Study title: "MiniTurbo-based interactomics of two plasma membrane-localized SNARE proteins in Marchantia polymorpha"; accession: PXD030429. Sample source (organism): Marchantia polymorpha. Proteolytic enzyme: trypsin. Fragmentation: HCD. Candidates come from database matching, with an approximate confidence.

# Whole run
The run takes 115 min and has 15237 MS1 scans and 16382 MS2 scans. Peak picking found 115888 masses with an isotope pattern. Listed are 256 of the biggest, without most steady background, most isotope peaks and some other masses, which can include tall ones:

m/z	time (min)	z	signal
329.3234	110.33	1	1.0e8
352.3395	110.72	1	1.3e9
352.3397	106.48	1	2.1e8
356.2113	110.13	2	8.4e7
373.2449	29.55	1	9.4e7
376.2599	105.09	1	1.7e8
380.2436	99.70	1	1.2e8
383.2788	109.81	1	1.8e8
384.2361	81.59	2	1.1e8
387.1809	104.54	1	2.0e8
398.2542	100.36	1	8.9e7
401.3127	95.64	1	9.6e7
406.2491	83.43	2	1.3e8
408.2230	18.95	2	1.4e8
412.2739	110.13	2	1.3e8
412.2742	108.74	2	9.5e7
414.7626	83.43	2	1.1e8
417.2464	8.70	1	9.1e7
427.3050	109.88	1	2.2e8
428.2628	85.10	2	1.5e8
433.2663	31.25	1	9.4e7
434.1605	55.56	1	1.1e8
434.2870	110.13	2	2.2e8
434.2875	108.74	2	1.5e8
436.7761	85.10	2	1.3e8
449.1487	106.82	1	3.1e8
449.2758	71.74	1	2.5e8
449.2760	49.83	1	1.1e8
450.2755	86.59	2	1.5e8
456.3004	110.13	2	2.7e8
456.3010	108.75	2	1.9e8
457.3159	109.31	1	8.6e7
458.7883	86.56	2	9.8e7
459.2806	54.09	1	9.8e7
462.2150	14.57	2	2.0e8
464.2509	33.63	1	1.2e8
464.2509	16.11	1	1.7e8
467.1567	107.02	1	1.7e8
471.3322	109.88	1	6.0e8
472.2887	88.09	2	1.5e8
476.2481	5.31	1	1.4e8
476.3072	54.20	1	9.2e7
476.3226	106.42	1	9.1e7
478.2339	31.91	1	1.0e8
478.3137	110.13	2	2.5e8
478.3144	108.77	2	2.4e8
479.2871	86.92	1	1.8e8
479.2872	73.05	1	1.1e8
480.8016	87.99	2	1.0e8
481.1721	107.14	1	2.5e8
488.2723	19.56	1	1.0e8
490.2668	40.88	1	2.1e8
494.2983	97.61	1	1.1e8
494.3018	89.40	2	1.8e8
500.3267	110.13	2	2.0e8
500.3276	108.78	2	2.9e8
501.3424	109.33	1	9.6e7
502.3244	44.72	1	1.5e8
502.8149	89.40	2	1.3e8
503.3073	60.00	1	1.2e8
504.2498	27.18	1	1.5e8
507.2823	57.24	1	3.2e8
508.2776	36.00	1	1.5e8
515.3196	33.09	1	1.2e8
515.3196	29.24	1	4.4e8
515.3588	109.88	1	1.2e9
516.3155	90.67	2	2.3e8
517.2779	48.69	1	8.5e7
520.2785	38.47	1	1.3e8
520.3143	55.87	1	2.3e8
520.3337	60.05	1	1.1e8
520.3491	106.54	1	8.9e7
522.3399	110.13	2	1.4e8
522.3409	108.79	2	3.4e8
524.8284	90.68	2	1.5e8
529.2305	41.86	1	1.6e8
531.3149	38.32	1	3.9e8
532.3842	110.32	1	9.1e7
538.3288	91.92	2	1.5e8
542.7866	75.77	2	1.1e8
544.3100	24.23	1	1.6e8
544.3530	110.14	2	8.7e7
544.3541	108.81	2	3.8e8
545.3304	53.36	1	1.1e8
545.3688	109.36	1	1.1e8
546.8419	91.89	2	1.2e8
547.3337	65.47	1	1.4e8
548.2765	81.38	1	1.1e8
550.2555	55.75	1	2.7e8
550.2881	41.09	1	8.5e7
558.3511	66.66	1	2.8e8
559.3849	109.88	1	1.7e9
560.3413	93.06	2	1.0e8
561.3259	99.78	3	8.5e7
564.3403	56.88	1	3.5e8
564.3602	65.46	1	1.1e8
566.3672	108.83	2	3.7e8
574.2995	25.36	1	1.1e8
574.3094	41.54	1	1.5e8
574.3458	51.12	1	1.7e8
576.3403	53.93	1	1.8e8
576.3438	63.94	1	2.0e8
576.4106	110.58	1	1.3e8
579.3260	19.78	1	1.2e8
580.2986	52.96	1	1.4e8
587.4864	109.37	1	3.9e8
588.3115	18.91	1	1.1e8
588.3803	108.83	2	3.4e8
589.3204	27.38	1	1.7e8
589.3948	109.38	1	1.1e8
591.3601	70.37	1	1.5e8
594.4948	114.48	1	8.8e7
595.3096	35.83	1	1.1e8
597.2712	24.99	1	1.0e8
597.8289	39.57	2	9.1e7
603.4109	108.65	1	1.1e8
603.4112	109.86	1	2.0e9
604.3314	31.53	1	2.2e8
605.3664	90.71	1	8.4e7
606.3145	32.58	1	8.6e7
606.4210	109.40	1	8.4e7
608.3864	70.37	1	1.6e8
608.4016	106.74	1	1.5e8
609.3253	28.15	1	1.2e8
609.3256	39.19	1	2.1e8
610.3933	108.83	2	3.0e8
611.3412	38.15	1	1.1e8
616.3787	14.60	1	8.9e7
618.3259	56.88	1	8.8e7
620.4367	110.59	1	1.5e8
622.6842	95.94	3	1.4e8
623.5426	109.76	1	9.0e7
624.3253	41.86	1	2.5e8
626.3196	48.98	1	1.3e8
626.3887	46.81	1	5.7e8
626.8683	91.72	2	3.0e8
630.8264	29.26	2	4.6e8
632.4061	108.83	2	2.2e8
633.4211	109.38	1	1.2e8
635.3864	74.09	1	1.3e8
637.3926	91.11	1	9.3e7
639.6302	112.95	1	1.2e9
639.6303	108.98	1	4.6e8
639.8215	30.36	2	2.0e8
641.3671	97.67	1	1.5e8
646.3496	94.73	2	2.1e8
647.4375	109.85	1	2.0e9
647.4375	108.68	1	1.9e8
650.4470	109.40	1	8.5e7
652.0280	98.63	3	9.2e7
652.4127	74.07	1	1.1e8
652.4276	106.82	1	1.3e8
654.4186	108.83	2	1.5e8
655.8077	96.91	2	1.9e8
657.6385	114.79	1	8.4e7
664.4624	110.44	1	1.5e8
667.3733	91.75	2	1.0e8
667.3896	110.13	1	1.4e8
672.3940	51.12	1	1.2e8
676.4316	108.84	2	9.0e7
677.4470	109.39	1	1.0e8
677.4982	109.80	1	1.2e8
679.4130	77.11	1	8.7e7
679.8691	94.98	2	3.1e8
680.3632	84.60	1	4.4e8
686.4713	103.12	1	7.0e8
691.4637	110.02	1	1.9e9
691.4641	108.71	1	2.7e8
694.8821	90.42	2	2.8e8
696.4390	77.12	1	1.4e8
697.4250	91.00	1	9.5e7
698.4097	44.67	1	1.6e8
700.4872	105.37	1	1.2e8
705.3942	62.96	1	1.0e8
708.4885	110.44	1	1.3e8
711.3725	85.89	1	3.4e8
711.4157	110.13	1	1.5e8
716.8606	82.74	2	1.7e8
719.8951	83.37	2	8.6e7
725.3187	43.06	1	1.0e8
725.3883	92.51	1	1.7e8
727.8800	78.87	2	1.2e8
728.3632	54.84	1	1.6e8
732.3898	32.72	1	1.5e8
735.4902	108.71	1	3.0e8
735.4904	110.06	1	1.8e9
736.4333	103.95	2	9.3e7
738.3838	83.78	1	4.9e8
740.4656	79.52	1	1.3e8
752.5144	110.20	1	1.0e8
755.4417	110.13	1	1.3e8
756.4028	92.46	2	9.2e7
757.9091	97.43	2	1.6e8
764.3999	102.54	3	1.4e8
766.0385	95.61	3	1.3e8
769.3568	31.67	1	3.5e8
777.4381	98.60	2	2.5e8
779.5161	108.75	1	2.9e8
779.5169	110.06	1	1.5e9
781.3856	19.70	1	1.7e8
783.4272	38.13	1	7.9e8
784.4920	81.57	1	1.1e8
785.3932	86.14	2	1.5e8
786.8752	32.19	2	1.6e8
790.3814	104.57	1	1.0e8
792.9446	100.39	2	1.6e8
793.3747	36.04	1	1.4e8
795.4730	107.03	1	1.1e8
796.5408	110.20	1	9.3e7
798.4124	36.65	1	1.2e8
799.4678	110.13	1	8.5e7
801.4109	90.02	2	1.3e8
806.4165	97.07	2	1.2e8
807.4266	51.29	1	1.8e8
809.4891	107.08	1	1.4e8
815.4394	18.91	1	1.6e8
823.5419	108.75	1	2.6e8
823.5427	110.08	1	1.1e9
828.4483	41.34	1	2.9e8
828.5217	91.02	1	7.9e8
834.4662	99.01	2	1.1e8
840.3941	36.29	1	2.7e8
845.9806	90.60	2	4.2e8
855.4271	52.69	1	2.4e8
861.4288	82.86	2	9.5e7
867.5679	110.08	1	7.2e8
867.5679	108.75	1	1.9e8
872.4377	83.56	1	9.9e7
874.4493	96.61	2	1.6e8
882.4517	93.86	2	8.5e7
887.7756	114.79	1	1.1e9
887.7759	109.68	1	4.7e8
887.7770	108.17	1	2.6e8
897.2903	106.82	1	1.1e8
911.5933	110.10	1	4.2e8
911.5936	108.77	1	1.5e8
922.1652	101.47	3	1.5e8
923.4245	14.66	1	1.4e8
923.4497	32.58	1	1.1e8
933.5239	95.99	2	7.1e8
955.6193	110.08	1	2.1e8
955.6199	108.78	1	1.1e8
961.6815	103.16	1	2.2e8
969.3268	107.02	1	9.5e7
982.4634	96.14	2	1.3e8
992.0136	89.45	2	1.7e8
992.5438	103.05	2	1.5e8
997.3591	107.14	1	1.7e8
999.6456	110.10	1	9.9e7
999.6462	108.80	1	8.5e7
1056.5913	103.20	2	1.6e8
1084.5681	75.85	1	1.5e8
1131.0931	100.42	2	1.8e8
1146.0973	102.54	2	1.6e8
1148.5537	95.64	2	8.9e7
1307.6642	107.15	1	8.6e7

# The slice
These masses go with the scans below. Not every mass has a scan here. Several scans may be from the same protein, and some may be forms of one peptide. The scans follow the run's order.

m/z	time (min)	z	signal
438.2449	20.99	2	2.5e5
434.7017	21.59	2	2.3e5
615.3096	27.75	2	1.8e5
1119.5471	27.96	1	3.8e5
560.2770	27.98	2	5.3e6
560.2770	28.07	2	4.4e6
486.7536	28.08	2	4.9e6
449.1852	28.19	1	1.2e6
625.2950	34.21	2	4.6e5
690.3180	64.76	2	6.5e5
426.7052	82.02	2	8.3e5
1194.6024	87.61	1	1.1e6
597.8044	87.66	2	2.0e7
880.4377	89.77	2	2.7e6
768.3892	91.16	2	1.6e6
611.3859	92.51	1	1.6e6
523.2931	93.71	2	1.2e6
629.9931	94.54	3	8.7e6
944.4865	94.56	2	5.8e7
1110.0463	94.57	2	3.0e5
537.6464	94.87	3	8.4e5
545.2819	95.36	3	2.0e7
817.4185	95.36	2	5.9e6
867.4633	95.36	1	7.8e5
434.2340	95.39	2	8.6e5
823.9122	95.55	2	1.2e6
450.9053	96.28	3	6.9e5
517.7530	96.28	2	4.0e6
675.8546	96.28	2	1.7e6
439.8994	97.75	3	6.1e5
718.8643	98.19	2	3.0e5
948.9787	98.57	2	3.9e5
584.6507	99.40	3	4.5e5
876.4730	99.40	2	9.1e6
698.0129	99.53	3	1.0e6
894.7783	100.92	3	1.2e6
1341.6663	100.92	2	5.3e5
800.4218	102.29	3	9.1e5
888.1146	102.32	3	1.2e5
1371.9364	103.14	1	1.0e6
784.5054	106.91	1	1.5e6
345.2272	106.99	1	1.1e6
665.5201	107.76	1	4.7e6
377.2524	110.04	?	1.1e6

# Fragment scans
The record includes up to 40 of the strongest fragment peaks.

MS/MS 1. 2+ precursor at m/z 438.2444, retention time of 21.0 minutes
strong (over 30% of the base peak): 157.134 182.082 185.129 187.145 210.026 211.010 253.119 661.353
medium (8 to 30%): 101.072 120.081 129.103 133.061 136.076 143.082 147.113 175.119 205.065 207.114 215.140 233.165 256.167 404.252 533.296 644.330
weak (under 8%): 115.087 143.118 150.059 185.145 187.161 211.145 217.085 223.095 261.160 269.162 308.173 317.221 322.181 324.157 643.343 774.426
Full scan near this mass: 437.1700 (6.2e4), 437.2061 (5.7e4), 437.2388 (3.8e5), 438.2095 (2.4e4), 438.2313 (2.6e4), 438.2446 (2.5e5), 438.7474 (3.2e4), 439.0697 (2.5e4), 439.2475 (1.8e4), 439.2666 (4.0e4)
ID: TLQESGLK (confidence 0.98)
From: Hexosyltransferase (AXG93_4012s1080, A0A176VJN7)
Fragment assignments: y1 = 147.113 | y3 = 317.221 | y4 = 404.252 | y5 = 533.296 | y6 = 661.353 | b2 = 215.140 | y1-H2O = 129.103 | y6-H2O = 643.343 | y6-NH3 = 644.330 | a2 = 187.145 | imm Q = 101.072

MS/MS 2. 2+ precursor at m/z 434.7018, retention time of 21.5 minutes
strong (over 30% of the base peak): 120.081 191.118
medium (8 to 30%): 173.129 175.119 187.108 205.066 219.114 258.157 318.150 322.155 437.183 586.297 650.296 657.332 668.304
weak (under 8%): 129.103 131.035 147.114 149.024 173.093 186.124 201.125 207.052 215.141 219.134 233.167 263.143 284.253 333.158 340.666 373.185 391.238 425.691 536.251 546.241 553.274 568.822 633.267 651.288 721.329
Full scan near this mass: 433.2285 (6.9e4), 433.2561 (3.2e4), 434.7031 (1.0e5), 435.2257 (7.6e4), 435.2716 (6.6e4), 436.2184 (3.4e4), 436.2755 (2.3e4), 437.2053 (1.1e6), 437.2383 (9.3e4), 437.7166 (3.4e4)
ID: FANVDM(ox)R (confidence 0.99)
From: 30S ribosomal protein S9, chloroplastic (AXG93_1904s1010, A0A176VMS0)
Fragment assignments: y1 = 175.119 | y2 = 322.155 | y3 = 437.183 | y4 = 536.251 | y5 = 650.296 | y6 = 721.329 | b2 = 219.114 | b3 = 333.158 | y2-CH4SO = 258.157 | y3-CH4SO = 373.185 | y5-CH4SO = 586.297 | y5-NH3 = 633.267 | y6-CH4SO = 657.332 | a2 = 191.118 | imm F = 120.081

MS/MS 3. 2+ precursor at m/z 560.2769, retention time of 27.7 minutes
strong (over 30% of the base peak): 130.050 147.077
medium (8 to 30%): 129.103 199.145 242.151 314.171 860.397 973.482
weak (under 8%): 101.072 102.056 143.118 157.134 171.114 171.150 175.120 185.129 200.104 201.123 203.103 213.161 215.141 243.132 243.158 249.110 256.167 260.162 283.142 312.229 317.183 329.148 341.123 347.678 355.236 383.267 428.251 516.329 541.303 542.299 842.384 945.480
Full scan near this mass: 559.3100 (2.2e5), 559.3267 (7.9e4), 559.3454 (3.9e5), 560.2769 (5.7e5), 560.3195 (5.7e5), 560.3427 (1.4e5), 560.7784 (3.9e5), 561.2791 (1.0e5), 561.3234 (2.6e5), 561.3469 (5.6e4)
ID: KLADNC(cam)TGLQ (confidence 0.99)
From: Tubulin alpha chain (MARPO_0083s0058, A0A2R6WJR0)
Fragment assignments: y1 = 147.077 | y2 = 260.162 | y3 = 317.183 | b4 = 428.251 | b5 = 542.299 | b8 = 860.397 | b9 = 973.482 | y1-NH3 = 130.050 | y2-H2O = 242.151 | y2-NH3 = 243.132 | b8-H2O = 842.384 | a9 = 945.480 | internal-GL-CO = 143.118 | internal-LA-CO = 157.134 | internal-GL = 171.114 | internal-LA = 185.129 | imm Q = 101.072

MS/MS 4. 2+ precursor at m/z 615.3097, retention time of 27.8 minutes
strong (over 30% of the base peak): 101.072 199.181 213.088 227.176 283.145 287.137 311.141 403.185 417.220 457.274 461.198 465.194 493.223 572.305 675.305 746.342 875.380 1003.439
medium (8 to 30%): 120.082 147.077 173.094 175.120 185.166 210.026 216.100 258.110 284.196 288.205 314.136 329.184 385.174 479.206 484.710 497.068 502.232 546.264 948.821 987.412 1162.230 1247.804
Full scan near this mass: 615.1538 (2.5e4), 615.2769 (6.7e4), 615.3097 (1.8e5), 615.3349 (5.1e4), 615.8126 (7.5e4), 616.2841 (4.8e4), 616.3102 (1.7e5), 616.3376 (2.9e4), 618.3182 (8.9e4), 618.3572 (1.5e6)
ID: LLQEAEEQNR (confidence 0.99)
From: DUF7725 domain-containing protein (AXG93_3986s1230, A0A176VQF2)
Fragment assignments: y1 = 175.120 | y3 = 417.220 | y4 = 546.264 | y5 = 675.305 | y6 = 746.342 | y7 = 875.380 | y8 = 1003.439 | y8^2 = 502.232 | b2 = 227.176 | y8-H2O^2 = 493.223 | a2 = 199.181 | imm Q = 101.072

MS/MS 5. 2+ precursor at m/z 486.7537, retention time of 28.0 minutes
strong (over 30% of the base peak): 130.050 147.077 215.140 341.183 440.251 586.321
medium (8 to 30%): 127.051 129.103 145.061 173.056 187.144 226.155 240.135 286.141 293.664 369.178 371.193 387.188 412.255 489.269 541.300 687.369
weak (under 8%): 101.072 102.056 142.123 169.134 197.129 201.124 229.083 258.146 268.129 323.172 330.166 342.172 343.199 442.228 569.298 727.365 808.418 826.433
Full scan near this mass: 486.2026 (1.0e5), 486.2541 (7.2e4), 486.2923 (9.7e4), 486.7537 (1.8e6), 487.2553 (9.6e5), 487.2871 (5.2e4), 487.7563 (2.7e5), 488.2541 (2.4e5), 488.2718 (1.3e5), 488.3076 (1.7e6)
ID: GDLTPKDVQ (confidence 0.99)
From: Tubulin alpha chain (MARPO_0083s0058, A0A2R6WJR0)
Fragment assignments: y1 = 147.077 | y4 = 489.269 | y5 = 586.321 | y5^2 = 293.664 | y6 = 687.369 | b2 = 173.056 | b3 = 286.141 | b4 = 387.188 | b7 = 727.365 | b8 = 826.433 | y1-NH3 = 130.050 | y5-NH3 = 569.298 | b3-H2O = 268.129 | b4-H2O = 369.178 | b8-H2O = 808.418 | a2 = 145.061 | a3 = 258.146 | internal-LT-CO = 187.144 | internal-LT-H2O = 197.129 | internal-LT = 215.140 | internal-PK = 226.155 | internal-DLT = 330.166 | internal-PKD = 341.183 | internal-KDV = 343.199 | internal-PKDV = 440.251 | internal-TPKD = 442.228 | imm Q = 101.072

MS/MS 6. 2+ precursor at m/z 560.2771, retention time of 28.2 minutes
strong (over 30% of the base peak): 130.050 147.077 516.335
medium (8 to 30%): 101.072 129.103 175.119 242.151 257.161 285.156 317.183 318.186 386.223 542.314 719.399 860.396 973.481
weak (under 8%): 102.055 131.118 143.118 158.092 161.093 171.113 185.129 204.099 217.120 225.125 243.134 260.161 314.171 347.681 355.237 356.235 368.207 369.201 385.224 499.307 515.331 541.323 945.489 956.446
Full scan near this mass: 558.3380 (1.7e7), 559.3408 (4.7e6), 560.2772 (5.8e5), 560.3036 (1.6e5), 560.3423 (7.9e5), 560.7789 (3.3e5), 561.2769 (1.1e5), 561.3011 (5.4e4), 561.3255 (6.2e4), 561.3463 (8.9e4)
Same precursor as scan 3. Shared peaks include that scan's b8, b9, y1, y2 and y3.
ID: KLADNC(cam)TGLQ (confidence 0.70); other (confidence 0.30)
From: Tubulin alpha chain (MARPO_0083s0058, A0A2R6WJR0), if the peptide is right
Fragment assignments: y1 = 147.077 | y2 = 260.161 | y3 = 317.183 | b8 = 860.396 | b9 = 973.481 | y1-NH3 = 130.050 | y2-H2O = 242.151 | y2-NH3 = 243.134 | b9-NH3 = 956.446 | a9 = 945.489 | imm Q = 101.072

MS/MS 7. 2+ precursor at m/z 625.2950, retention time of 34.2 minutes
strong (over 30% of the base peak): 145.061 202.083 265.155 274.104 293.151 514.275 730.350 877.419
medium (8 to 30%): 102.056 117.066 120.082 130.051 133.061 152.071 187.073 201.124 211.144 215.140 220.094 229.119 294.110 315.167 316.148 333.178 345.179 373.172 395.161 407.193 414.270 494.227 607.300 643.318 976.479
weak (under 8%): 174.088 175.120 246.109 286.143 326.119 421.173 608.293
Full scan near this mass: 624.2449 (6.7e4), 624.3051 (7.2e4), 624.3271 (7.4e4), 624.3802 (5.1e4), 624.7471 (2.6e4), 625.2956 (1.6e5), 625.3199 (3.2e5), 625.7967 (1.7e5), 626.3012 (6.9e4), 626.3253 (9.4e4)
ID: SGEVFSEPNQR (confidence 0.99)
From: Hexosyltransferase (AXG93_4012s1080, A0A176VJN7)
Fragment assignments: y1 = 175.120 | y4 = 514.275 | y5 = 643.318 | y6 = 730.350 | y7 = 877.419 | b2 = 145.061 | b3 = 274.104 | b4 = 373.172 | a2 = 117.066 | a3 = 246.109 | a4 = 345.179 | internal-GE = 187.073 | internal-EV-CO = 201.124 | internal-EV = 229.119 | internal-GEV = 286.143 | imm E = 102.056 | imm F = 120.082

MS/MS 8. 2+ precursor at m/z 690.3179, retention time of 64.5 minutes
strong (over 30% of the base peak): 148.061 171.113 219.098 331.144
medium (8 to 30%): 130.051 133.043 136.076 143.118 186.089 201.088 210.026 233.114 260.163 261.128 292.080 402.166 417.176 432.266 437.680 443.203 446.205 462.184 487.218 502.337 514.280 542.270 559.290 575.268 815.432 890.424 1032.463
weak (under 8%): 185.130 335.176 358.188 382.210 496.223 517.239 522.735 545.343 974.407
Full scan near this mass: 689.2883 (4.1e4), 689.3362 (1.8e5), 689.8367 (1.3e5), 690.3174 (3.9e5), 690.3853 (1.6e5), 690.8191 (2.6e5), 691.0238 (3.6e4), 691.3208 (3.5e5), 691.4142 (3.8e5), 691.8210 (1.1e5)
ID: AVC(cam)MISNNTAVAE (confidence 0.99)
From: Tubulin alpha chain (MARPO_0083s0058, A0A2R6WJR0)
Fragment assignments: y1 = 148.061 | y2 = 219.098 | b2 = 171.113 | b3 = 331.144 | b4 = 462.184 | b5 = 575.268 | y1-H2O = 130.051 | y2-H2O = 201.088 | y10-NH3 = 1032.463 | b9-NH3 = 974.407 | a2 = 143.118 | internal-C(cam)M = 292.080 | internal-SNNT = 417.176 | internal-MISN = 446.205 | imm C(cam) = 133.043

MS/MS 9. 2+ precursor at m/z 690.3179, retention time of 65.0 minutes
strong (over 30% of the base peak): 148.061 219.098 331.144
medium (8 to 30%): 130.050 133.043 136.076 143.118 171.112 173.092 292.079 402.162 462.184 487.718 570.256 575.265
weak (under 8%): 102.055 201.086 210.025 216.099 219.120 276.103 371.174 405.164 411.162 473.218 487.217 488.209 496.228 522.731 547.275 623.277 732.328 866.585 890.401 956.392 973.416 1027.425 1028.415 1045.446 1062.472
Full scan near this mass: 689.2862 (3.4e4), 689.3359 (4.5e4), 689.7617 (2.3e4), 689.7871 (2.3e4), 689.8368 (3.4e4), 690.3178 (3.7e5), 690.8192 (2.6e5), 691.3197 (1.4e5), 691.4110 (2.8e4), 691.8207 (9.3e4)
The same precursor as scan 8. Shared peaks include that scan's b2, b3, b4, b5, y1 and y2.
ID: AVC(cam)MISNNTAVAE (confidence 0.99)
From: Tubulin alpha chain (MARPO_0083s0058, A0A2R6WJR0)
Fragment assignments: y1 = 148.061 | y2 = 219.098 | b2 = 171.112 | b3 = 331.144 | b4 = 462.184 | b5 = 575.265 | b10 = 1062.472 | y1-H2O = 130.050 | y2-H2O = 201.086 | b9-H2O = 973.416 | b10-NH3 = 1045.446 | a2 = 143.118 | a5 = 547.275 | internal-TA = 173.092 | internal-NT = 216.099 | internal-C(cam)M = 292.079 | internal-C(cam)MI = 405.164 | imm E = 102.055 | imm C(cam) = 133.043

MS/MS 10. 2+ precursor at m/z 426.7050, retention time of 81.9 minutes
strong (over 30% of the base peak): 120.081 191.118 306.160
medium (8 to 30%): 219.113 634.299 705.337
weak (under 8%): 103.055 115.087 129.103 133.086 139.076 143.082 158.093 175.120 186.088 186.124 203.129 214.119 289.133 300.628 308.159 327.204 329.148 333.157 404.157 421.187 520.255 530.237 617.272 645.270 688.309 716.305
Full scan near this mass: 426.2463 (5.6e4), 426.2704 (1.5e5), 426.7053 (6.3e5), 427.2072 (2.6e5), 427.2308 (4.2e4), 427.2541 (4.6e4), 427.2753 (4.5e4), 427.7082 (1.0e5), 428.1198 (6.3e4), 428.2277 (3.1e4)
Relative to scan 2, the neutral mass is about 15.99 Da lighter. Shared peaks include scan 2's b2, b3 and y1. Shifted by that mass: that scan's y2 to 306.160, y3 to 421.187, y4 to 520.255, y5 to 634.299, y6 to 705.337.
ID: FANVDMR (confidence 0.99)
From: 30S ribosomal protein S9, chloroplastic (AXG93_1904s1010, A0A176VMS0)
Fragment assignments: y1 = 175.120 | y2 = 306.160 | y3 = 421.187 | y4 = 520.255 | y5 = 634.299 | y6 = 705.337 | b2 = 219.113 | b3 = 333.157 | y1-NH3 = 158.093 | y2-NH3 = 289.133 | y3-NH3 = 404.157 | y5-NH3 = 617.272 | y6-NH3 = 688.309 | a2 = 191.118 | internal-AN = 186.088 | internal-NV-CO = 186.124 | internal-NV = 214.119 | internal-NVD = 329.148 | imm F = 120.081

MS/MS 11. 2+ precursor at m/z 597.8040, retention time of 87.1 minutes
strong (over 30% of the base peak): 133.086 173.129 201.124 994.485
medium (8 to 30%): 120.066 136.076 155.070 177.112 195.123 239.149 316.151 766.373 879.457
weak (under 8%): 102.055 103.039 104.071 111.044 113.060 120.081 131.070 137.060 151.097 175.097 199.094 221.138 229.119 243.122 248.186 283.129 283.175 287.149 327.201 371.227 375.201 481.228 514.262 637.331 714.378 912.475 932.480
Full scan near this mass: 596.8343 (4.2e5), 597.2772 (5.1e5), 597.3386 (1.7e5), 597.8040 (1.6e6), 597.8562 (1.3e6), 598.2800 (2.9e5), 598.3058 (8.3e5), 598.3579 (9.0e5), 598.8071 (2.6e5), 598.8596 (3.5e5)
ID: SLDIERPTYT (confidence 0.99)
From: Tubulin alpha chain (MARPO_0083s0058, A0A2R6WJR0)
Fragment assignments: y1 = 120.066 | y2 = 283.129 | y4 = 481.228 | y5 = 637.331 | y6 = 766.373 | y7 = 879.457 | y8 = 994.485 | b2 = 201.124 | b3 = 316.151 | b6 = 714.378 | b8 = 912.475 | y1-H2O = 102.055 | a2 = 173.129 | internal-LD = 229.119 | internal-DIER = 514.262 | imm Y = 136.076

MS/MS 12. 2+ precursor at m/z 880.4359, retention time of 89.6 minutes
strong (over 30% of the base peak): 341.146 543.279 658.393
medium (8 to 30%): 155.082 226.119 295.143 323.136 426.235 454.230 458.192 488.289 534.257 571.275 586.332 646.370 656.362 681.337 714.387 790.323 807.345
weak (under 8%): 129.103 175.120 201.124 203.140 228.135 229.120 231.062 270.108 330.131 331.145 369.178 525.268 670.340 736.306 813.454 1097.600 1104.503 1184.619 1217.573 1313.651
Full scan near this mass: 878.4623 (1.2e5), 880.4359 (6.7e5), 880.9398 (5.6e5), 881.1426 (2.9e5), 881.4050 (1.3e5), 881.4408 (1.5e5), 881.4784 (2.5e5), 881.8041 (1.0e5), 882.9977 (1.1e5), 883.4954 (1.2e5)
ID: C(cam)GINYQAPTVIPGADLA (confidence 0.90)
From: Tubulin alpha chain (MARPO_0083s0058, A0A2R6WJR0)
Fragment assignments: y2 = 203.140 | y6 = 543.279 | y7 = 656.362 | b3 = 331.145 | b6 = 736.306 | b7 = 807.345 | b10 = 1104.503 | y6-H2O = 525.268 | b7-NH3 = 790.323 | internal-PGA = 226.119 | internal-PGAD = 341.146 | internal-PGADL = 454.230

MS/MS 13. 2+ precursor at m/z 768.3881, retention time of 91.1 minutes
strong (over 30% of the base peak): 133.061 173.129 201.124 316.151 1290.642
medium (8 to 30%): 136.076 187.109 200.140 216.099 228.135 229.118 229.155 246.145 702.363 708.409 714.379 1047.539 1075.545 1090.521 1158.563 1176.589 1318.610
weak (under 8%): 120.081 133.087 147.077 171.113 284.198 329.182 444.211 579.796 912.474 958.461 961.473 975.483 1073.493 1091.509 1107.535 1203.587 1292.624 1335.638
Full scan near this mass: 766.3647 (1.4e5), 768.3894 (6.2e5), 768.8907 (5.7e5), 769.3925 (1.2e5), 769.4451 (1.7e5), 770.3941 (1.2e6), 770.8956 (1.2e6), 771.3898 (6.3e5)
Against scan 11, this peptide measures about 341.17 Da heavier. The peaks in common include that scan's b2, b3, b6 and b8. Moved by the same mass: scan 11's y6 to 1107.535 (y9 here).
ID: SLDIERPTYTNLN (confidence 0.99)
From: Tubulin alpha chain (MARPO_0083s0058, A0A2R6WJR0)
Fragment assignments: y1 = 133.061 | y2 = 246.145 | y9 = 1107.535 | b2 = 201.124 | b3 = 316.151 | b6 = 714.379 | b8 = 912.474 | b9 = 1075.545 | b10 = 1176.589 | b11 = 1290.642 | b12^2 = 702.363 | y2-H2O = 228.135 | y2-NH3 = 229.118 | y4-NH3 = 444.211 | y8-NH3 = 961.473 | y9-NH3 = 1090.521 | b10-H2O^2 = 579.796 | a2 = 173.129 | internal-TN = 216.099 | internal-TNL = 329.182 | imm Y = 136.076

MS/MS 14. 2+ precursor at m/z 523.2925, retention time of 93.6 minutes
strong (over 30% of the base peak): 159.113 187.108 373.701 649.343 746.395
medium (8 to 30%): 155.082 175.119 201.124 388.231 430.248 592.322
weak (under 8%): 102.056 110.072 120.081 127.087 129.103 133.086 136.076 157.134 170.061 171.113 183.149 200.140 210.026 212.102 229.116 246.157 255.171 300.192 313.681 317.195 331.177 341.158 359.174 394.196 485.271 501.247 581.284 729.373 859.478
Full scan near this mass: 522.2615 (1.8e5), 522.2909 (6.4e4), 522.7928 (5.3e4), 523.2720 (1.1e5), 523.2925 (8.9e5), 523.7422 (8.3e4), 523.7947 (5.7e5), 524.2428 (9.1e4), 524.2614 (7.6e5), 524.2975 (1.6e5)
ID: SVLPGGFAAAR (confidence 0.99)
From: Small ribosomal subunit protein uS9c (AXG93_4012s1340, A0A176VLC2)
Fragment assignments: y1 = 175.119 | y2 = 246.157 | y3 = 317.195 | y4 = 388.231 | y6 = 592.322 | y7 = 649.343 | y8 = 746.395 | y8^2 = 373.701 | y9 = 859.478 | y9^2 = 430.248 | b2 = 187.108 | b3 = 300.192 | y8-NH3 = 729.373 | a2 = 159.113 | internal-PG-CO = 127.087 | internal-PG = 155.082 | internal-PGG = 212.102 | internal-PGGF = 359.174 | internal-PGGFAA = 501.247 | imm F = 120.081

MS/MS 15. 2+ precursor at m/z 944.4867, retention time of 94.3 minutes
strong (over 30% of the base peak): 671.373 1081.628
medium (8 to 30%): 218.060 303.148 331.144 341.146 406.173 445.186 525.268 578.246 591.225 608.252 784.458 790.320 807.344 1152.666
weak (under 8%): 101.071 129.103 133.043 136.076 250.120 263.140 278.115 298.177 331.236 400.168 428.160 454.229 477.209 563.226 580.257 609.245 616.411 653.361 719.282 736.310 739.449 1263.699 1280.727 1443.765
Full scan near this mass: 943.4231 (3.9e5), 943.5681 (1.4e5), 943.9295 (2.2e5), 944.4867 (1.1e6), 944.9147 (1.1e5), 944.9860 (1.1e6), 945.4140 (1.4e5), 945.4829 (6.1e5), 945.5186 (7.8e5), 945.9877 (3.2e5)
Relative to scan 12, the neutral mass is about 128.10 Da heavier. Recurring here: that scan's b3, b6 and b7. Moved by the same mass: scan 12's y2 to 331.236 (y3 here), y6 to 671.373 (y7 here), y7 to 784.458 (y8 here).
ID: C(cam)GINYQAPTVIPGADLAK (confidence 0.99)
From: Tubulin alpha chain (MARPO_0083s0058, A0A2R6WJR0)
Fragment assignments: y3 = 331.236 | y7 = 671.373 | y8 = 784.458 | y11 = 1081.628 | y12 = 1152.666 | y13 = 1280.727 | b2 = 218.060 | b3 = 331.144 | b4 = 445.186 | b5 = 608.252 | b6 = 736.310 | b7 = 807.344 | y1-H2O = 129.103 | y7-H2O = 653.361 | y13-NH3 = 1263.699 | b4-NH3 = 428.160 | b5-NH3 = 591.225 | b6-NH3 = 719.282 | b7-NH3 = 790.320 | a1 = 133.043 | a3 = 303.148 | a5 = 580.257 | internal-NY-CO = 250.120 | internal-NY = 278.115 | internal-PTV = 298.177 | internal-PGAD = 341.146 | internal-NYQ = 406.173 | internal-PGADL = 454.229 | internal-NYQA = 477.209 | internal-PGADLA = 525.268 | imm Q = 101.071 | imm Y = 136.076

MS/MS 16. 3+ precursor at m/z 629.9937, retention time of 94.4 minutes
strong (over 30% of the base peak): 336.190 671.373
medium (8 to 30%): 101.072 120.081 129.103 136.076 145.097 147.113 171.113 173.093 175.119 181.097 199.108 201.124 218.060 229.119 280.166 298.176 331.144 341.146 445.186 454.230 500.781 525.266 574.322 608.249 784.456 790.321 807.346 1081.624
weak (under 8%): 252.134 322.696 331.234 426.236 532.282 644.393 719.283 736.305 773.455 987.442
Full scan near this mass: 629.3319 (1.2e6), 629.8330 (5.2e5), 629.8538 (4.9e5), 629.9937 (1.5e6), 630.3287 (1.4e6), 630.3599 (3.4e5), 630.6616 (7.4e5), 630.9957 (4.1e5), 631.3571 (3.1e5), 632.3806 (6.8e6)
Same neutral mass as scan 15, at another charge and at about the same time. The peaks in common include scan 15's b4, b5, b6, b7, y3, y7, y8 and y11.
ID: C(cam)GINYQAPTVIPGADLAK (confidence 0.99)
From: Tubulin alpha chain (MARPO_0083s0058, A0A2R6WJR0)
Fragment assignments: y1 = 147.113 | y3 = 331.234 | y6 = 574.322 | y7 = 671.373 | y7^2 = 336.190 | y8 = 784.456 | y11 = 1081.624 | b2 = 218.060 | b3 = 331.144 | b4 = 445.186 | b5 = 608.249 | b6 = 736.305 | b7 = 807.346 | y1-H2O = 129.103 | y2-NH3 = 201.124 | b6-NH3 = 719.283 | b7-NH3 = 790.321 | b9-H2O = 987.442 | internal-GI = 171.113 | internal-PT-H2O = 181.097 | internal-PT = 199.108 | internal-DL = 229.119 | internal-PTV-H2O = 280.166 | internal-PTV = 298.176 | internal-PGAD = 341.146 | internal-PGADL = 454.230 | internal-PGADLA = 525.266 | imm Q = 101.072 | imm Y = 136.076

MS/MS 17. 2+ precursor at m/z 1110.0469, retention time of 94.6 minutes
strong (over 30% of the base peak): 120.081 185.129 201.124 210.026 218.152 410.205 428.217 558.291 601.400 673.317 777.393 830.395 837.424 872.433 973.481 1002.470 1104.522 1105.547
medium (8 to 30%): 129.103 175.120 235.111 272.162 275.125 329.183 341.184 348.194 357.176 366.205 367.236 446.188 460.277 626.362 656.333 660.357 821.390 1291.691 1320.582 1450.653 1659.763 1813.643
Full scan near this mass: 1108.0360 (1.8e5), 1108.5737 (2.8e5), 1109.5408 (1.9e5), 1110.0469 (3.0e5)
ID: IAISSSPIESEMTPDEALEAK via the M+1 peak (confidence 0.90)
From: Uncharacterized protein (AXG93_2381s1380, A0A176VQ56)
Fragment assignments: y2 = 218.152 | y4 = 460.277 | y6 = 660.357 | y8 = 872.433 | y9 = 973.481 | y10 = 1104.522 | y12 = 1320.582 | y15 = 1659.763 | y15^2 = 830.395 | b2 = 185.129 | y1-H2O = 129.103 | y2-NH3 = 201.124 | y3-H2O = 329.183 | y15-H2O^2 = 821.390 | b4-H2O = 367.236 | internal-AIS = 272.162

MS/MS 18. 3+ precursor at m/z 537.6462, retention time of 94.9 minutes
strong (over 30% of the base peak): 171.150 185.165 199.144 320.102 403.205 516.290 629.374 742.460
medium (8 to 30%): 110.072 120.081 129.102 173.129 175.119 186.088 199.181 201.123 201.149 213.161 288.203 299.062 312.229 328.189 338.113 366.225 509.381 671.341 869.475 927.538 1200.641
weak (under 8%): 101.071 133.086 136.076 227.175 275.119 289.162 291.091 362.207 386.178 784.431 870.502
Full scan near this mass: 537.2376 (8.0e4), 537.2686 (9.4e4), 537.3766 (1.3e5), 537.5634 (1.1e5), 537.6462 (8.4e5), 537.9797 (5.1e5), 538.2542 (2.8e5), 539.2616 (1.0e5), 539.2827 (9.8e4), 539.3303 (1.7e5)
ID: VVLVDGTGQIIINNR (confidence 0.99)
From: Small ribosomal subunit protein uS9c (AXG93_4012s1340, A0A176VLC2)
Fragment assignments: y1 = 175.119 | y2 = 289.162 | y3 = 403.205 | y4 = 516.290 | y5 = 629.374 | y6 = 742.460 | y8 = 927.538 | y11 = 1200.641 | b2 = 199.144 | b3 = 312.229 | b9 = 869.475 | y3-NH3 = 386.178 | a2 = 171.150 | internal-VL-CO = 185.165 | internal-GQ = 186.088 | internal-II-CO = 199.181 | internal-VL = 213.161 | internal-II = 227.175 | internal-LVD = 328.189 | imm Q = 101.071

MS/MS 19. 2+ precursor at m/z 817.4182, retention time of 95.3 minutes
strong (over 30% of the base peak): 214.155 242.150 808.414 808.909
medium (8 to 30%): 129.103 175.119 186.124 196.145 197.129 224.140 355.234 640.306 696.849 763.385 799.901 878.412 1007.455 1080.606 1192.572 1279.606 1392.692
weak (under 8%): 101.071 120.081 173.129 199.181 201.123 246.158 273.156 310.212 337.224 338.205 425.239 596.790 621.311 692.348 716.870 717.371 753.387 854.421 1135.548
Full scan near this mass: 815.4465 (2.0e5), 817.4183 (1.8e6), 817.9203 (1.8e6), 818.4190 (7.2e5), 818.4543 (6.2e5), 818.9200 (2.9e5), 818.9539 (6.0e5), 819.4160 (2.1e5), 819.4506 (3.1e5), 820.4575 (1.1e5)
ID: QLISGKEDAANNFAR (confidence 0.99)
From: Tubulin alpha chain (MARPO_0083s0058, A0A2R6WJR0)
Fragment assignments: y1 = 175.119 | y2 = 246.158 | y5 = 621.311 | y6 = 692.348 | y7 = 763.385 | y8 = 878.412 | y9 = 1007.455 | y10 = 1135.548 | y11 = 1192.572 | y11^2 = 596.790 | y12 = 1279.606 | y12^2 = 640.306 | y13 = 1392.692 | y13^2 = 696.849 | y14^2 = 753.387 | b2 = 242.150 | b3 = 355.234 | b2-H2O = 224.140 | b3-H2O = 337.224 | b3-NH3 = 338.205 | b4-NH3 = 425.239 | b8-NH3 = 854.421 | a1 = 101.071 | a2 = 214.155 | precursor-H2O^2 = 808.414 | precursor-NH3^2 = 808.909 | internal-IS-CO = 173.129 | internal-GK = 186.124 | internal-IS = 201.123 | internal-SGK = 273.156 | imm F = 120.081

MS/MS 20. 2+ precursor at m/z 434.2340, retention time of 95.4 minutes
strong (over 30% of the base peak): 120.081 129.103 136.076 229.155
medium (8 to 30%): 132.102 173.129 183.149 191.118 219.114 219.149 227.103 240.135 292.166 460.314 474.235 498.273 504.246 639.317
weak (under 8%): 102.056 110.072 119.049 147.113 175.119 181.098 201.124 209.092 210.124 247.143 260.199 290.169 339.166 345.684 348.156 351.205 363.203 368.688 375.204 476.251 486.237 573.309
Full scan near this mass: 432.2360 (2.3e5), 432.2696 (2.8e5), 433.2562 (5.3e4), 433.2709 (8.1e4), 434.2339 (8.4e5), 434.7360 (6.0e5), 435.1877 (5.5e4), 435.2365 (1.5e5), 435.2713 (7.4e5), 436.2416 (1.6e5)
ID: YKAFEPI (confidence 0.85); other (confidence 0.15)
From: 30S ribosomal protein S9, chloroplastic (AXG93_1904s1010, A0A176VMS0)
Fragment assignments: y1 = 132.102 | y2 = 229.155 | b2 = 292.166 | b3 = 363.203 | b5 = 639.317 | b6^2 = 368.688 | internal-AF-CO = 191.118 | internal-EP-H2O = 209.092 | internal-AF = 219.114 | internal-EP = 227.103 | internal-AFE = 348.156 | internal-KAFE = 476.251 | imm E = 102.056 | imm F = 120.081 | imm Y = 136.076

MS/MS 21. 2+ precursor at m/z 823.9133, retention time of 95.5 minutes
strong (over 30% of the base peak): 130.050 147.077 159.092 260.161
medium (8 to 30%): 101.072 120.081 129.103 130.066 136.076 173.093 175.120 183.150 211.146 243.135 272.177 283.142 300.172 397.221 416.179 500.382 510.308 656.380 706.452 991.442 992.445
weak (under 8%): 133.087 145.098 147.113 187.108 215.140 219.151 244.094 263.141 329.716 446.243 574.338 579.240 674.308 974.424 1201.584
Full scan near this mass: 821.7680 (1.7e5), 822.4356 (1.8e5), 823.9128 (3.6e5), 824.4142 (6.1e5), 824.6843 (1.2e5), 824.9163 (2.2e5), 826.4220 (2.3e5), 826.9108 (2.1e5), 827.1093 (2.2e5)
ID: TAQDYLQGNPLWLQ (confidence 0.99)
From: Small ribosomal subunit protein uS9c (AXG93_4012s1340, A0A176VLC2)
Fragment assignments: y1 = 147.077 | y2 = 260.161 | y3 = 446.243 | y5 = 656.380 | b2 = 173.093 | b4 = 416.179 | b5 = 579.240 | b9 = 991.442 | b11 = 1201.584 | y1-NH3 = 130.050 | y2-NH3 = 243.135 | b3-H2O = 283.142 | b6-H2O = 674.308 | b9-NH3 = 974.424 | a2 = 145.098 | internal-PL-CO = 183.150 | internal-PL = 211.146 | internal-QD = 244.094 | internal-LW-CO = 272.177 | internal-LW = 300.172 | internal-PLW = 397.221 | internal-PLWL = 510.308 | imm Q = 101.072 | imm Y = 136.076 | imm W = 159.092 | b9 iso1 = 992.445

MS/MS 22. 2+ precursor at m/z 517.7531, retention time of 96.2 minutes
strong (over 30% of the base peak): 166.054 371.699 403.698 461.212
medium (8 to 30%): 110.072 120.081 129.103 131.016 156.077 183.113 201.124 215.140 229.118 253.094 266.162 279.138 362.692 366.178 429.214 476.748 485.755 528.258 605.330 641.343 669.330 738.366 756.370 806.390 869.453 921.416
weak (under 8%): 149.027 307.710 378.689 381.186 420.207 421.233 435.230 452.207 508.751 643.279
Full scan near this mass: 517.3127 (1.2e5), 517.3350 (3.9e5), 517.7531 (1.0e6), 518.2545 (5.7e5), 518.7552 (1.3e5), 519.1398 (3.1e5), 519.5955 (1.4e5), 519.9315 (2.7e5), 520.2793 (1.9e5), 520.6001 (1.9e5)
ID: LDHKFDLM(ox) (confidence 0.50); IDHKFDLM(ox) (confidence 0.50)
These differ only by I and L, which have the same mass.
From: Tubulin alpha chain (MARPO_0083s0058, A0A2R6WJR0) (or a close relative)
Fragment assignments (top candidate): y1 = 166.054 | y2 = 279.138 | y5 = 669.330 | y6 = 806.390 | y6^2 = 403.698 | y7 = 921.416 | y7^2 = 461.212 | b2 = 229.118 | b3 = 366.178 | b5 = 641.343 | b6 = 756.370 | b6^2 = 378.689 | b7 = 869.453 | b7^2 = 435.230 | y2-CH4SO = 215.140 | y5-CH4SO = 605.330 | y6-CH4SO^2 = 371.699 | y7-CH4SO^2 = 429.214 | y7-H2O^2 = 452.207 | b6-H2O = 738.366 | a2 = 201.124 | precursor-CH4SO^2 = 485.755 | precursor-H2O^2 = 508.751 | internal-DH = 253.094 | internal-HK = 266.162 | internal-DHK = 381.186 | internal-DHKF = 528.258 | imm H = 110.072 | imm F = 120.081

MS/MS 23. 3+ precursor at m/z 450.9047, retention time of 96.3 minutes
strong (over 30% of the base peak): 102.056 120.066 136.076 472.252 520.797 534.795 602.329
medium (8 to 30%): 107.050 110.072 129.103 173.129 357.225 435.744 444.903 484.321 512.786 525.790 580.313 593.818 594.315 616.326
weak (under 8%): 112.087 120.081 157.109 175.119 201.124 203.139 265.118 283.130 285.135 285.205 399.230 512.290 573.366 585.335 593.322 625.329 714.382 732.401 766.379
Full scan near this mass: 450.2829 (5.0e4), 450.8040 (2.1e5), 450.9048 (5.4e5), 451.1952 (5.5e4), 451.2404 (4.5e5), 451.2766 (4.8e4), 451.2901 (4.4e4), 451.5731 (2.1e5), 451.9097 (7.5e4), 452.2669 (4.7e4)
Compared with scan 11, the neutral mass is about 156.10 Da heavier. Shared peaks include scan 11's y1, y2 and y6. Shifted by that mass: that scan's b2 to 357.225 (b3 here), b3 to 472.252 (b4 here).
ID: RSLDIERPTYT (confidence 0.99)
From: Tubulin alpha chain (MARPO_0083s0058, A0A2R6WJR0)
Fragment assignments: y1 = 120.066 | y2 = 283.130 | y6 = 766.379 | b3 = 357.225 | b4 = 472.252 | b5 = 585.335 | b6 = 714.382 | b7^2 = 435.744 | b9^2 = 534.795 | b10^2 = 616.326 | y1-H2O = 102.056 | y2-H2O = 265.118 | b9-H2O^2 = 525.790 | precursor-H2O^3 = 444.903 | internal-SL-CO = 173.129 | internal-SL = 201.124 | imm R-NH3 = 112.087 | imm Y = 136.076

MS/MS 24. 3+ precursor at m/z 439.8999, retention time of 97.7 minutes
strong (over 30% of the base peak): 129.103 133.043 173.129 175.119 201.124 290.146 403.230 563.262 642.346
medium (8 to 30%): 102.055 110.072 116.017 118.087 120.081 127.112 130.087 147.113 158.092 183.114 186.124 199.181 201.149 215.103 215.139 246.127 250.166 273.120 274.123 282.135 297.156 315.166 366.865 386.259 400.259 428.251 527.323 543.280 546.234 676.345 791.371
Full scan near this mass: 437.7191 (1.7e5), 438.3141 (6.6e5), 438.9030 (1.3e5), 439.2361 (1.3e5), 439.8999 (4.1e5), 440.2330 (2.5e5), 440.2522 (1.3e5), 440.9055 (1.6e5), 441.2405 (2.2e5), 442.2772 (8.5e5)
ID: GKEIVDLC(cam)LDR (confidence 0.99)
From: Tubulin alpha chain (MARPO_0083s0058, A0A2R6WJR0)
Fragment assignments: y1 = 175.119 | y2 = 290.146 | y3 = 403.230 | y4 = 563.262 | y4^2 = 282.135 | y5 = 676.345 | y6 = 791.371 | b2 = 186.124 | b3 = 315.166 | b4 = 428.251 | b5 = 527.323 | b6 = 642.346 | y1-NH3 = 158.092 | y2-NH3 = 273.120 | y4-NH3 = 546.234 | b3-H2O = 297.156 | a4 = 400.259 | internal-VD = 215.103 | internal-LC(cam)-CO = 246.127 | internal-LC(cam) = 274.123 | imm E = 102.055 | imm C(cam) = 133.043

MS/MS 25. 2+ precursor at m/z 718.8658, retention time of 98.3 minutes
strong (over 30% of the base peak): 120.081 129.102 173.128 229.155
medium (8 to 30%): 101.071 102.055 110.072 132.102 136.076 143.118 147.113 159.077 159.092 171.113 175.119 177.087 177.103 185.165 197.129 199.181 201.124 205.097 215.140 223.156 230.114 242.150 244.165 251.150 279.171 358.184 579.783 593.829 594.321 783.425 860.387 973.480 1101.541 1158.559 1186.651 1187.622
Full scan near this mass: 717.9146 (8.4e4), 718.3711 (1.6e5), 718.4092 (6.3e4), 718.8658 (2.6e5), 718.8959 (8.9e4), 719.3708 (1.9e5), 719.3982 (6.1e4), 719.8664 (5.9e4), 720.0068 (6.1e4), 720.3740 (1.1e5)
ID: KLADNC(cam)TGLQGFL (confidence 0.85); other (confidence 0.15)
From: Tubulin alpha chain (MARPO_0083s0058, A0A2R6WJR0)
Fragment assignments: y1 = 132.102 | y2 = 279.171 | b8 = 860.387 | b9 = 973.480 | b10 = 1101.541 | b11 = 1158.559 | b11^2 = 579.783 | imm Q = 101.071 | imm F = 120.081

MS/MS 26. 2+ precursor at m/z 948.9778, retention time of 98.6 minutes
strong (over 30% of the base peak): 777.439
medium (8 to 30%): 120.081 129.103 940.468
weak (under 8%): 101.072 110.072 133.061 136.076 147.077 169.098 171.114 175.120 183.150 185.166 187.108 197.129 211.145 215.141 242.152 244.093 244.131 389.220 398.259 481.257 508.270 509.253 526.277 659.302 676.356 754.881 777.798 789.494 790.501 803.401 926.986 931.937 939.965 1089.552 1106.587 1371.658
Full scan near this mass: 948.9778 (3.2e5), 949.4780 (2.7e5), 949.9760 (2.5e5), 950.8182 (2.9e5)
ID: QLFHPEQLISGKEDAAN (confidence 0.80); other (confidence 0.20)
From: Tubulin alpha chain (MARPO_0083s0058, A0A2R6WJR0), if the peptide is right
Fragment assignments: y1 = 133.061 | y13 = 1371.658 | y14^2 = 754.881 | b2 = 242.152 | b3 = 389.220 | b4 = 526.277 | b9 = 1106.587 | b4-H2O = 508.270 | b4-NH3 = 509.253 | b9-NH3 = 1089.552 | b14-NH3^2 = 803.401 | a1 = 101.072 | precursor-H2O^2 = 939.965 | precursor-NH3^2 = 940.468 | imm H = 110.072 | imm F = 120.081

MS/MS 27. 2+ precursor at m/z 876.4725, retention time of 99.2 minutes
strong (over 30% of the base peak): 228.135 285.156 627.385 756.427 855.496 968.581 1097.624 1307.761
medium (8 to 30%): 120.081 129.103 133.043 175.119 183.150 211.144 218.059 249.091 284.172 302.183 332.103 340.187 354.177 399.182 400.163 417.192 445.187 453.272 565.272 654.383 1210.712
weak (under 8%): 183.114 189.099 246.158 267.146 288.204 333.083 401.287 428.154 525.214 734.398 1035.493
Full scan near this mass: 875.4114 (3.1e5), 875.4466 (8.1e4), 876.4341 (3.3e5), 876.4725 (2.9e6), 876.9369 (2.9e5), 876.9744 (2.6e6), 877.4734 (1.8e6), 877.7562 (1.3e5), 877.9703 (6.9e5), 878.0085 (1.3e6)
ID: INGC(cam)PIELVEPEILR (confidence 0.99)
From: 30S ribosomal protein S9, chloroplastic (AXG93_1904s1010, A0A176VMS0)
Fragment assignments: y1 = 175.119 | y2 = 288.204 | y3 = 401.287 | y5 = 627.385 | y6 = 756.427 | y7 = 855.496 | y8 = 968.581 | y9 = 1097.624 | y10 = 1210.712 | y11 = 1307.761 | y11^2 = 654.383 | y12^2 = 734.398 | b2 = 228.135 | b3 = 285.156 | b4 = 445.187 | b3-H2O = 267.146 | b5-NH3 = 525.214 | a4 = 417.192 | internal-PI-CO = 183.150 | internal-PI = 211.144 | internal-GC(cam) = 218.059 | internal-NGC(cam) = 332.103 | internal-PIE = 340.187 | internal-PIEL = 453.272 | imm C(cam) = 133.043

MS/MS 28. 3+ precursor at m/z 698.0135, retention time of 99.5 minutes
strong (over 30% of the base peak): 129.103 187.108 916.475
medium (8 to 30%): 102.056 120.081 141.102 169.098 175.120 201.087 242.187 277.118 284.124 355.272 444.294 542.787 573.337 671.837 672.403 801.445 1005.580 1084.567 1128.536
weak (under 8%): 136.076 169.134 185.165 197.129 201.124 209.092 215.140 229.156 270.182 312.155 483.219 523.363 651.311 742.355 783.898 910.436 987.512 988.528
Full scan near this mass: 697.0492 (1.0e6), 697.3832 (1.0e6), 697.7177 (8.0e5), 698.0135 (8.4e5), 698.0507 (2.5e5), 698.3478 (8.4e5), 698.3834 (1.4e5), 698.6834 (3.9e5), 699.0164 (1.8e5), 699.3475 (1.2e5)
ID: AYHEQLSVAEITSTVFEPA (confidence 0.60); other (confidence 0.40)
From: Tubulin alpha chain (MARPO_0083s0058, A0A2R6WJR0), if the peptide is right
Fragment assignments: y2 = 187.108 | b6 = 742.355 | b10 = 1128.536 | b12^2 = 671.837 | y2-H2O = 169.098 | b8-H2O = 910.436 | imm E = 102.056 | imm F = 120.081 | imm Y = 136.076

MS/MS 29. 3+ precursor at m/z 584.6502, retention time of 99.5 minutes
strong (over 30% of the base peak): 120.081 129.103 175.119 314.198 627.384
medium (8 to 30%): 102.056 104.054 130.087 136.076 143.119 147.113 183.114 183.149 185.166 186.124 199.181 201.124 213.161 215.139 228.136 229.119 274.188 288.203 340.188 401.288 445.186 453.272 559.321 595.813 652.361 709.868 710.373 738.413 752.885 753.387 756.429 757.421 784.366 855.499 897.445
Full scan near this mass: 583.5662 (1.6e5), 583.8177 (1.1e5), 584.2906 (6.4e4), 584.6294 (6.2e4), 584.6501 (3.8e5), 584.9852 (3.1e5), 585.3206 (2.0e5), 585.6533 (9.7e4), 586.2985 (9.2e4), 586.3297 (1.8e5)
The same neutral mass as scan 27, in a different charge state and at about the same time. The peaks in common include that scan's b2, b4, y1, y2, y3, y5, y6 and y7.
ID: INGC(cam)PIELVEPEILR (confidence 0.99)
From: 30S ribosomal protein S9, chloroplastic (AXG93_1904s1010, A0A176VMS0)
Fragment assignments: y1 = 175.119 | y2 = 288.203 | y3 = 401.288 | y5 = 627.384 | y5^2 = 314.198 | y6 = 756.429 | y7 = 855.499 | b2 = 228.136 | b4 = 445.186 | b7 = 784.366 | b8 = 897.445 | y6-H2O = 738.413 | internal-PIE = 340.188 | internal-PIEL = 453.272 | imm E = 102.056

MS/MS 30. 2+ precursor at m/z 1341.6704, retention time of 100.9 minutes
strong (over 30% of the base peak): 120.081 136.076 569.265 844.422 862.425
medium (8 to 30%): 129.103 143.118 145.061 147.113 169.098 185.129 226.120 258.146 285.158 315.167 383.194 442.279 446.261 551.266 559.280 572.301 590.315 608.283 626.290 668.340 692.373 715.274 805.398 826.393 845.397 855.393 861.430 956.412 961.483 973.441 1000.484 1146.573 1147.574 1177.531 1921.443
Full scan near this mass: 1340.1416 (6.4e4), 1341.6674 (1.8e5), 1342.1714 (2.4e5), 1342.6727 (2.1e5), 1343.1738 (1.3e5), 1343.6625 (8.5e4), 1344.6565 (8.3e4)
ID: LADNC(cam)TGLQGFLVFNAVGGGTGSGLGSL (confidence 0.90)
From: Tubulin alpha chain (MARPO_0083s0058, A0A2R6WJR0)
Fragment assignments: y5 = 446.261 | y7 = 590.315 | y10 = 805.398 | y11 = 862.425 | y14 = 1146.573 | b2 = 185.129 | b9 = 973.441 | b11 = 1177.531 | y3-H2O = 258.146 | y7-H2O = 572.301 | y11-H2O = 844.422 | b7-NH3 = 715.274 | b9-NH3 = 956.412 | internal-GS = 145.061 | internal-NAV = 285.158 | internal-GSGL = 315.167 | imm F = 120.081

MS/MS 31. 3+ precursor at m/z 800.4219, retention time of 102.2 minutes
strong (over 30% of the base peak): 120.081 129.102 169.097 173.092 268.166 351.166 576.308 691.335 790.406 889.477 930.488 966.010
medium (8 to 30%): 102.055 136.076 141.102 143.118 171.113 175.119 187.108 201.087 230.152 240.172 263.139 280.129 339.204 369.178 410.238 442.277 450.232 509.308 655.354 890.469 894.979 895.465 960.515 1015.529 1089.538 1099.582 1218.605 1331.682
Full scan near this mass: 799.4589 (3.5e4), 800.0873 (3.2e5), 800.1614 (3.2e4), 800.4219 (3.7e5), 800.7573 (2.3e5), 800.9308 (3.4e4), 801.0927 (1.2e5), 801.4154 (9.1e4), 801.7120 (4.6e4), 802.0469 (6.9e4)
ID: EAPAVAAVETKIEEAVVDNSLSR via the M+1 peak (confidence 0.99)
From: Uncharacterized protein (AXG93_2381s1380, A0A176VQ56)
Fragment assignments: y1 = 175.119 | y5 = 576.308 | y6 = 691.335 | y7 = 790.406 | y8 = 889.477 | y9 = 960.515 | y10 = 1089.538 | y11 = 1218.605 | y12 = 1331.682 | y16^2 = 894.979 | y17^2 = 930.488 | y18^2 = 966.010 | y19^2 = 1015.529 | y21^2 = 1099.582 | b2 = 201.087 | b4 = 369.178 | b13^2 = 655.354 | b3-H2O = 280.129 | b4-H2O = 351.166 | b5-H2O = 450.232 | a1 = 102.055 | a2 = 173.092 | internal-AP-CO = 141.102 | internal-AV-CO = 143.118 | internal-AP = 169.097 | internal-AV = 171.113 | internal-TK = 230.152 | internal-PAV = 268.166 | internal-APAV = 339.204 | internal-PAVAA = 410.238 | internal-PAVAAV = 509.308

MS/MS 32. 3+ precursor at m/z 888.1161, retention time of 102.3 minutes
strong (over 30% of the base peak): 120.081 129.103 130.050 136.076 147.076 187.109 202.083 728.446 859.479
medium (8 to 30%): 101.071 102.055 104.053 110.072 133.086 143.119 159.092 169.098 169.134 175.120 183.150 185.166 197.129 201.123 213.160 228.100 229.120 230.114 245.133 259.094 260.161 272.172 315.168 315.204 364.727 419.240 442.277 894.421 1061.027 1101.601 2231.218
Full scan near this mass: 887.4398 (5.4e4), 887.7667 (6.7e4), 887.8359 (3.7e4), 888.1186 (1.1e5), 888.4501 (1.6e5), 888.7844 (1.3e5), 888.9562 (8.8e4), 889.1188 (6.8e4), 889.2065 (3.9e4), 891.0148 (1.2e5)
ID: SNIADSGTVIANGTMEELMPVLFPR (confidence 0.90)
From: DUF7725 domain-containing protein (AXG93_3986s1230, A0A176VQF2)
Fragment assignments: y1 = 175.120 | y2 = 272.172 | y3 = 419.240 | y6 = 728.446 | y6^2 = 364.727 | y7 = 859.479 | y9 = 1101.601 | b2 = 202.083 | b3 = 315.168 | imm E = 102.055 | imm M = 104.053 | imm F = 120.081

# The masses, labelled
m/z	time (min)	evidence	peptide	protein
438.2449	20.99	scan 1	TLQESGLK	Hexosyltransferase (A0A176VJN7)
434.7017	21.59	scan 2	FANVDM(ox)R	30S ribosomal protein S9, chloroplastic (A0A176VMS0)
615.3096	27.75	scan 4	LLQEAEEQNR	DUF7725 domain-containing protein (A0A176VQF2)
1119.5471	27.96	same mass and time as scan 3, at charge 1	KLADNC(cam)TGLQ	Tubulin alpha chain (A0A2R6WJR0)
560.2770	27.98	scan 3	KLADNC(cam)TGLQ	Tubulin alpha chain (A0A2R6WJR0)
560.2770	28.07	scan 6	KLADNC(cam)TGLQ (uncertain)	Tubulin alpha chain (A0A2R6WJR0), if the peptide is right
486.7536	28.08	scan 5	GDLTPKDVQ	Tubulin alpha chain (A0A2R6WJR0)
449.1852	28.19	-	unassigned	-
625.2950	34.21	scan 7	SGEVFSEPNQR	Hexosyltransferase (A0A176VJN7)
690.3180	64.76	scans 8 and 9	AVC(cam)MISNNTAVAE	Tubulin alpha chain (A0A2R6WJR0)
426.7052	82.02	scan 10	FANVDMR	30S ribosomal protein S9, chloroplastic (A0A176VMS0)
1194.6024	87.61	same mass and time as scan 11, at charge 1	SLDIERPTYT	Tubulin alpha chain (A0A2R6WJR0)
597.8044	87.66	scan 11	SLDIERPTYT	Tubulin alpha chain (A0A2R6WJR0)
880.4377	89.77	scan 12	C(cam)GINYQAPTVIPGADLA	Tubulin alpha chain (A0A2R6WJR0)
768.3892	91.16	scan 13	SLDIERPTYTNLN	Tubulin alpha chain (A0A2R6WJR0)
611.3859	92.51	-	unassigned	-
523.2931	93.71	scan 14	SVLPGGFAAAR	Small ribosomal subunit protein uS9c (A0A176VLC2)
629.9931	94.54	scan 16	C(cam)GINYQAPTVIPGADLAK	Tubulin alpha chain (A0A2R6WJR0)
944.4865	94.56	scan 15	C(cam)GINYQAPTVIPGADLAK	Tubulin alpha chain (A0A2R6WJR0)
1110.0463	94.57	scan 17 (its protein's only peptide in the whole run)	IAISSSPIESEMTPDEALEAK via the M+1 peak	Uncharacterized protein (A0A176VQ56) (rests on one peptide)
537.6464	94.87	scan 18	VVLVDGTGQIIINNR	Small ribosomal subunit protein uS9c (A0A176VLC2)
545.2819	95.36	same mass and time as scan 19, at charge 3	QLISGKEDAANNFAR	Tubulin alpha chain (A0A2R6WJR0)
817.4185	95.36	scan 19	QLISGKEDAANNFAR	Tubulin alpha chain (A0A2R6WJR0)
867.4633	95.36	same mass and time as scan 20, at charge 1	YKAFEPI	30S ribosomal protein S9, chloroplastic (A0A176VMS0)
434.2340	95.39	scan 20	YKAFEPI	30S ribosomal protein S9, chloroplastic (A0A176VMS0)
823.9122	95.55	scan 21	TAQDYLQGNPLWLQ	Small ribosomal subunit protein uS9c (A0A176VLC2)
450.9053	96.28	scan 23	RSLDIERPTYT	Tubulin alpha chain (A0A2R6WJR0)
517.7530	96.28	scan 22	LDHKFDLM(ox) (I or L uncertain)	Tubulin alpha chain (A0A2R6WJR0) (or a close relative)
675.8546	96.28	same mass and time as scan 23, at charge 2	RSLDIERPTYT	Tubulin alpha chain (A0A2R6WJR0)
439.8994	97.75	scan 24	GKEIVDLC(cam)LDR	Tubulin alpha chain (A0A2R6WJR0)
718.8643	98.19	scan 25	KLADNC(cam)TGLQGFL	Tubulin alpha chain (A0A2R6WJR0)
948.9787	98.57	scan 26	QLFHPEQLISGKEDAAN (uncertain)	Tubulin alpha chain (A0A2R6WJR0), if the peptide is right
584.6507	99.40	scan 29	INGC(cam)PIELVEPEILR	30S ribosomal protein S9, chloroplastic (A0A176VMS0)
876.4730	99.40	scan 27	INGC(cam)PIELVEPEILR	30S ribosomal protein S9, chloroplastic (A0A176VMS0)
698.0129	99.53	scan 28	AYHEQLSVAEITSTVFEPA (uncertain)	Tubulin alpha chain (A0A2R6WJR0), if the peptide is right
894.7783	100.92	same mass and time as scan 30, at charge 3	LADNC(cam)TGLQGFLVFNAVGGGTGSGLGSL	Tubulin alpha chain (A0A2R6WJR0)
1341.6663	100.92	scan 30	LADNC(cam)TGLQGFLVFNAVGGGTGSGLGSL	Tubulin alpha chain (A0A2R6WJR0)
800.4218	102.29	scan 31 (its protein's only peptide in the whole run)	EAPAVAAVETKIEEAVVDNSLSR via the M+1 peak	Uncharacterized protein (A0A176VQ56) (rests on one peptide)
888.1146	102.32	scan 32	SNIADSGTVIANGTMEELMPVLFPR	DUF7725 domain-containing protein (A0A176VQF2)
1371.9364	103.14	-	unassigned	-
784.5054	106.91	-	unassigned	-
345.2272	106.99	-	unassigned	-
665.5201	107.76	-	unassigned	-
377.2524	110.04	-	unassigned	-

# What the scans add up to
- Scans 1 and 7: 2 peptides of Hexosyltransferase (AXG93_4012s1080, A0A176VJN7). These scans cover residues 103-110 and 296-306 of its 420 residues.
- Scans 2, 10, 20, 27 and 29: 3 peptides of 30S ribosomal protein S9, chloroplastic (AXG93_1904s1010, A0A176VMS0). These scans cover residues 61-82 and 90-96 of its 173 residues.
- Scans 3, 5, 8, 9, 11, 12, 13, 15, 16, 19, 22, 23, 24, 25 and 30: 13 peptides of Tubulin alpha chain (MARPO_0083s0058, A0A2R6WJR0). These scans cover residues 97-111, 117-127, 130-158, 221-234, 327-335, 359-376, 380-392 and 397-404 of its 455 residues. 1 of the peptides could also come from a close relative. Scans 6, 26 and 28 may belong here too.
- Scans 4 and 32: 2 peptides of DUF7725 domain-containing protein (AXG93_3986s1230, A0A176VQF2). These scans cover residues 302-311 and 447-471 of its 1084 residues.
- Scans 14, 18 and 21: 3 peptides of Small ribosomal subunit protein uS9c (AXG93_4012s1340, A0A176VLC2). These scans cover residues 89-99 and 113-141 of its 225 residues.
- Scans 17 and 31: 2 peptides of Uncharacterized protein (AXG93_2381s1380, A0A176VQ56). These scans cover residues 191-211 and 3959-3981 of its 4266 residues.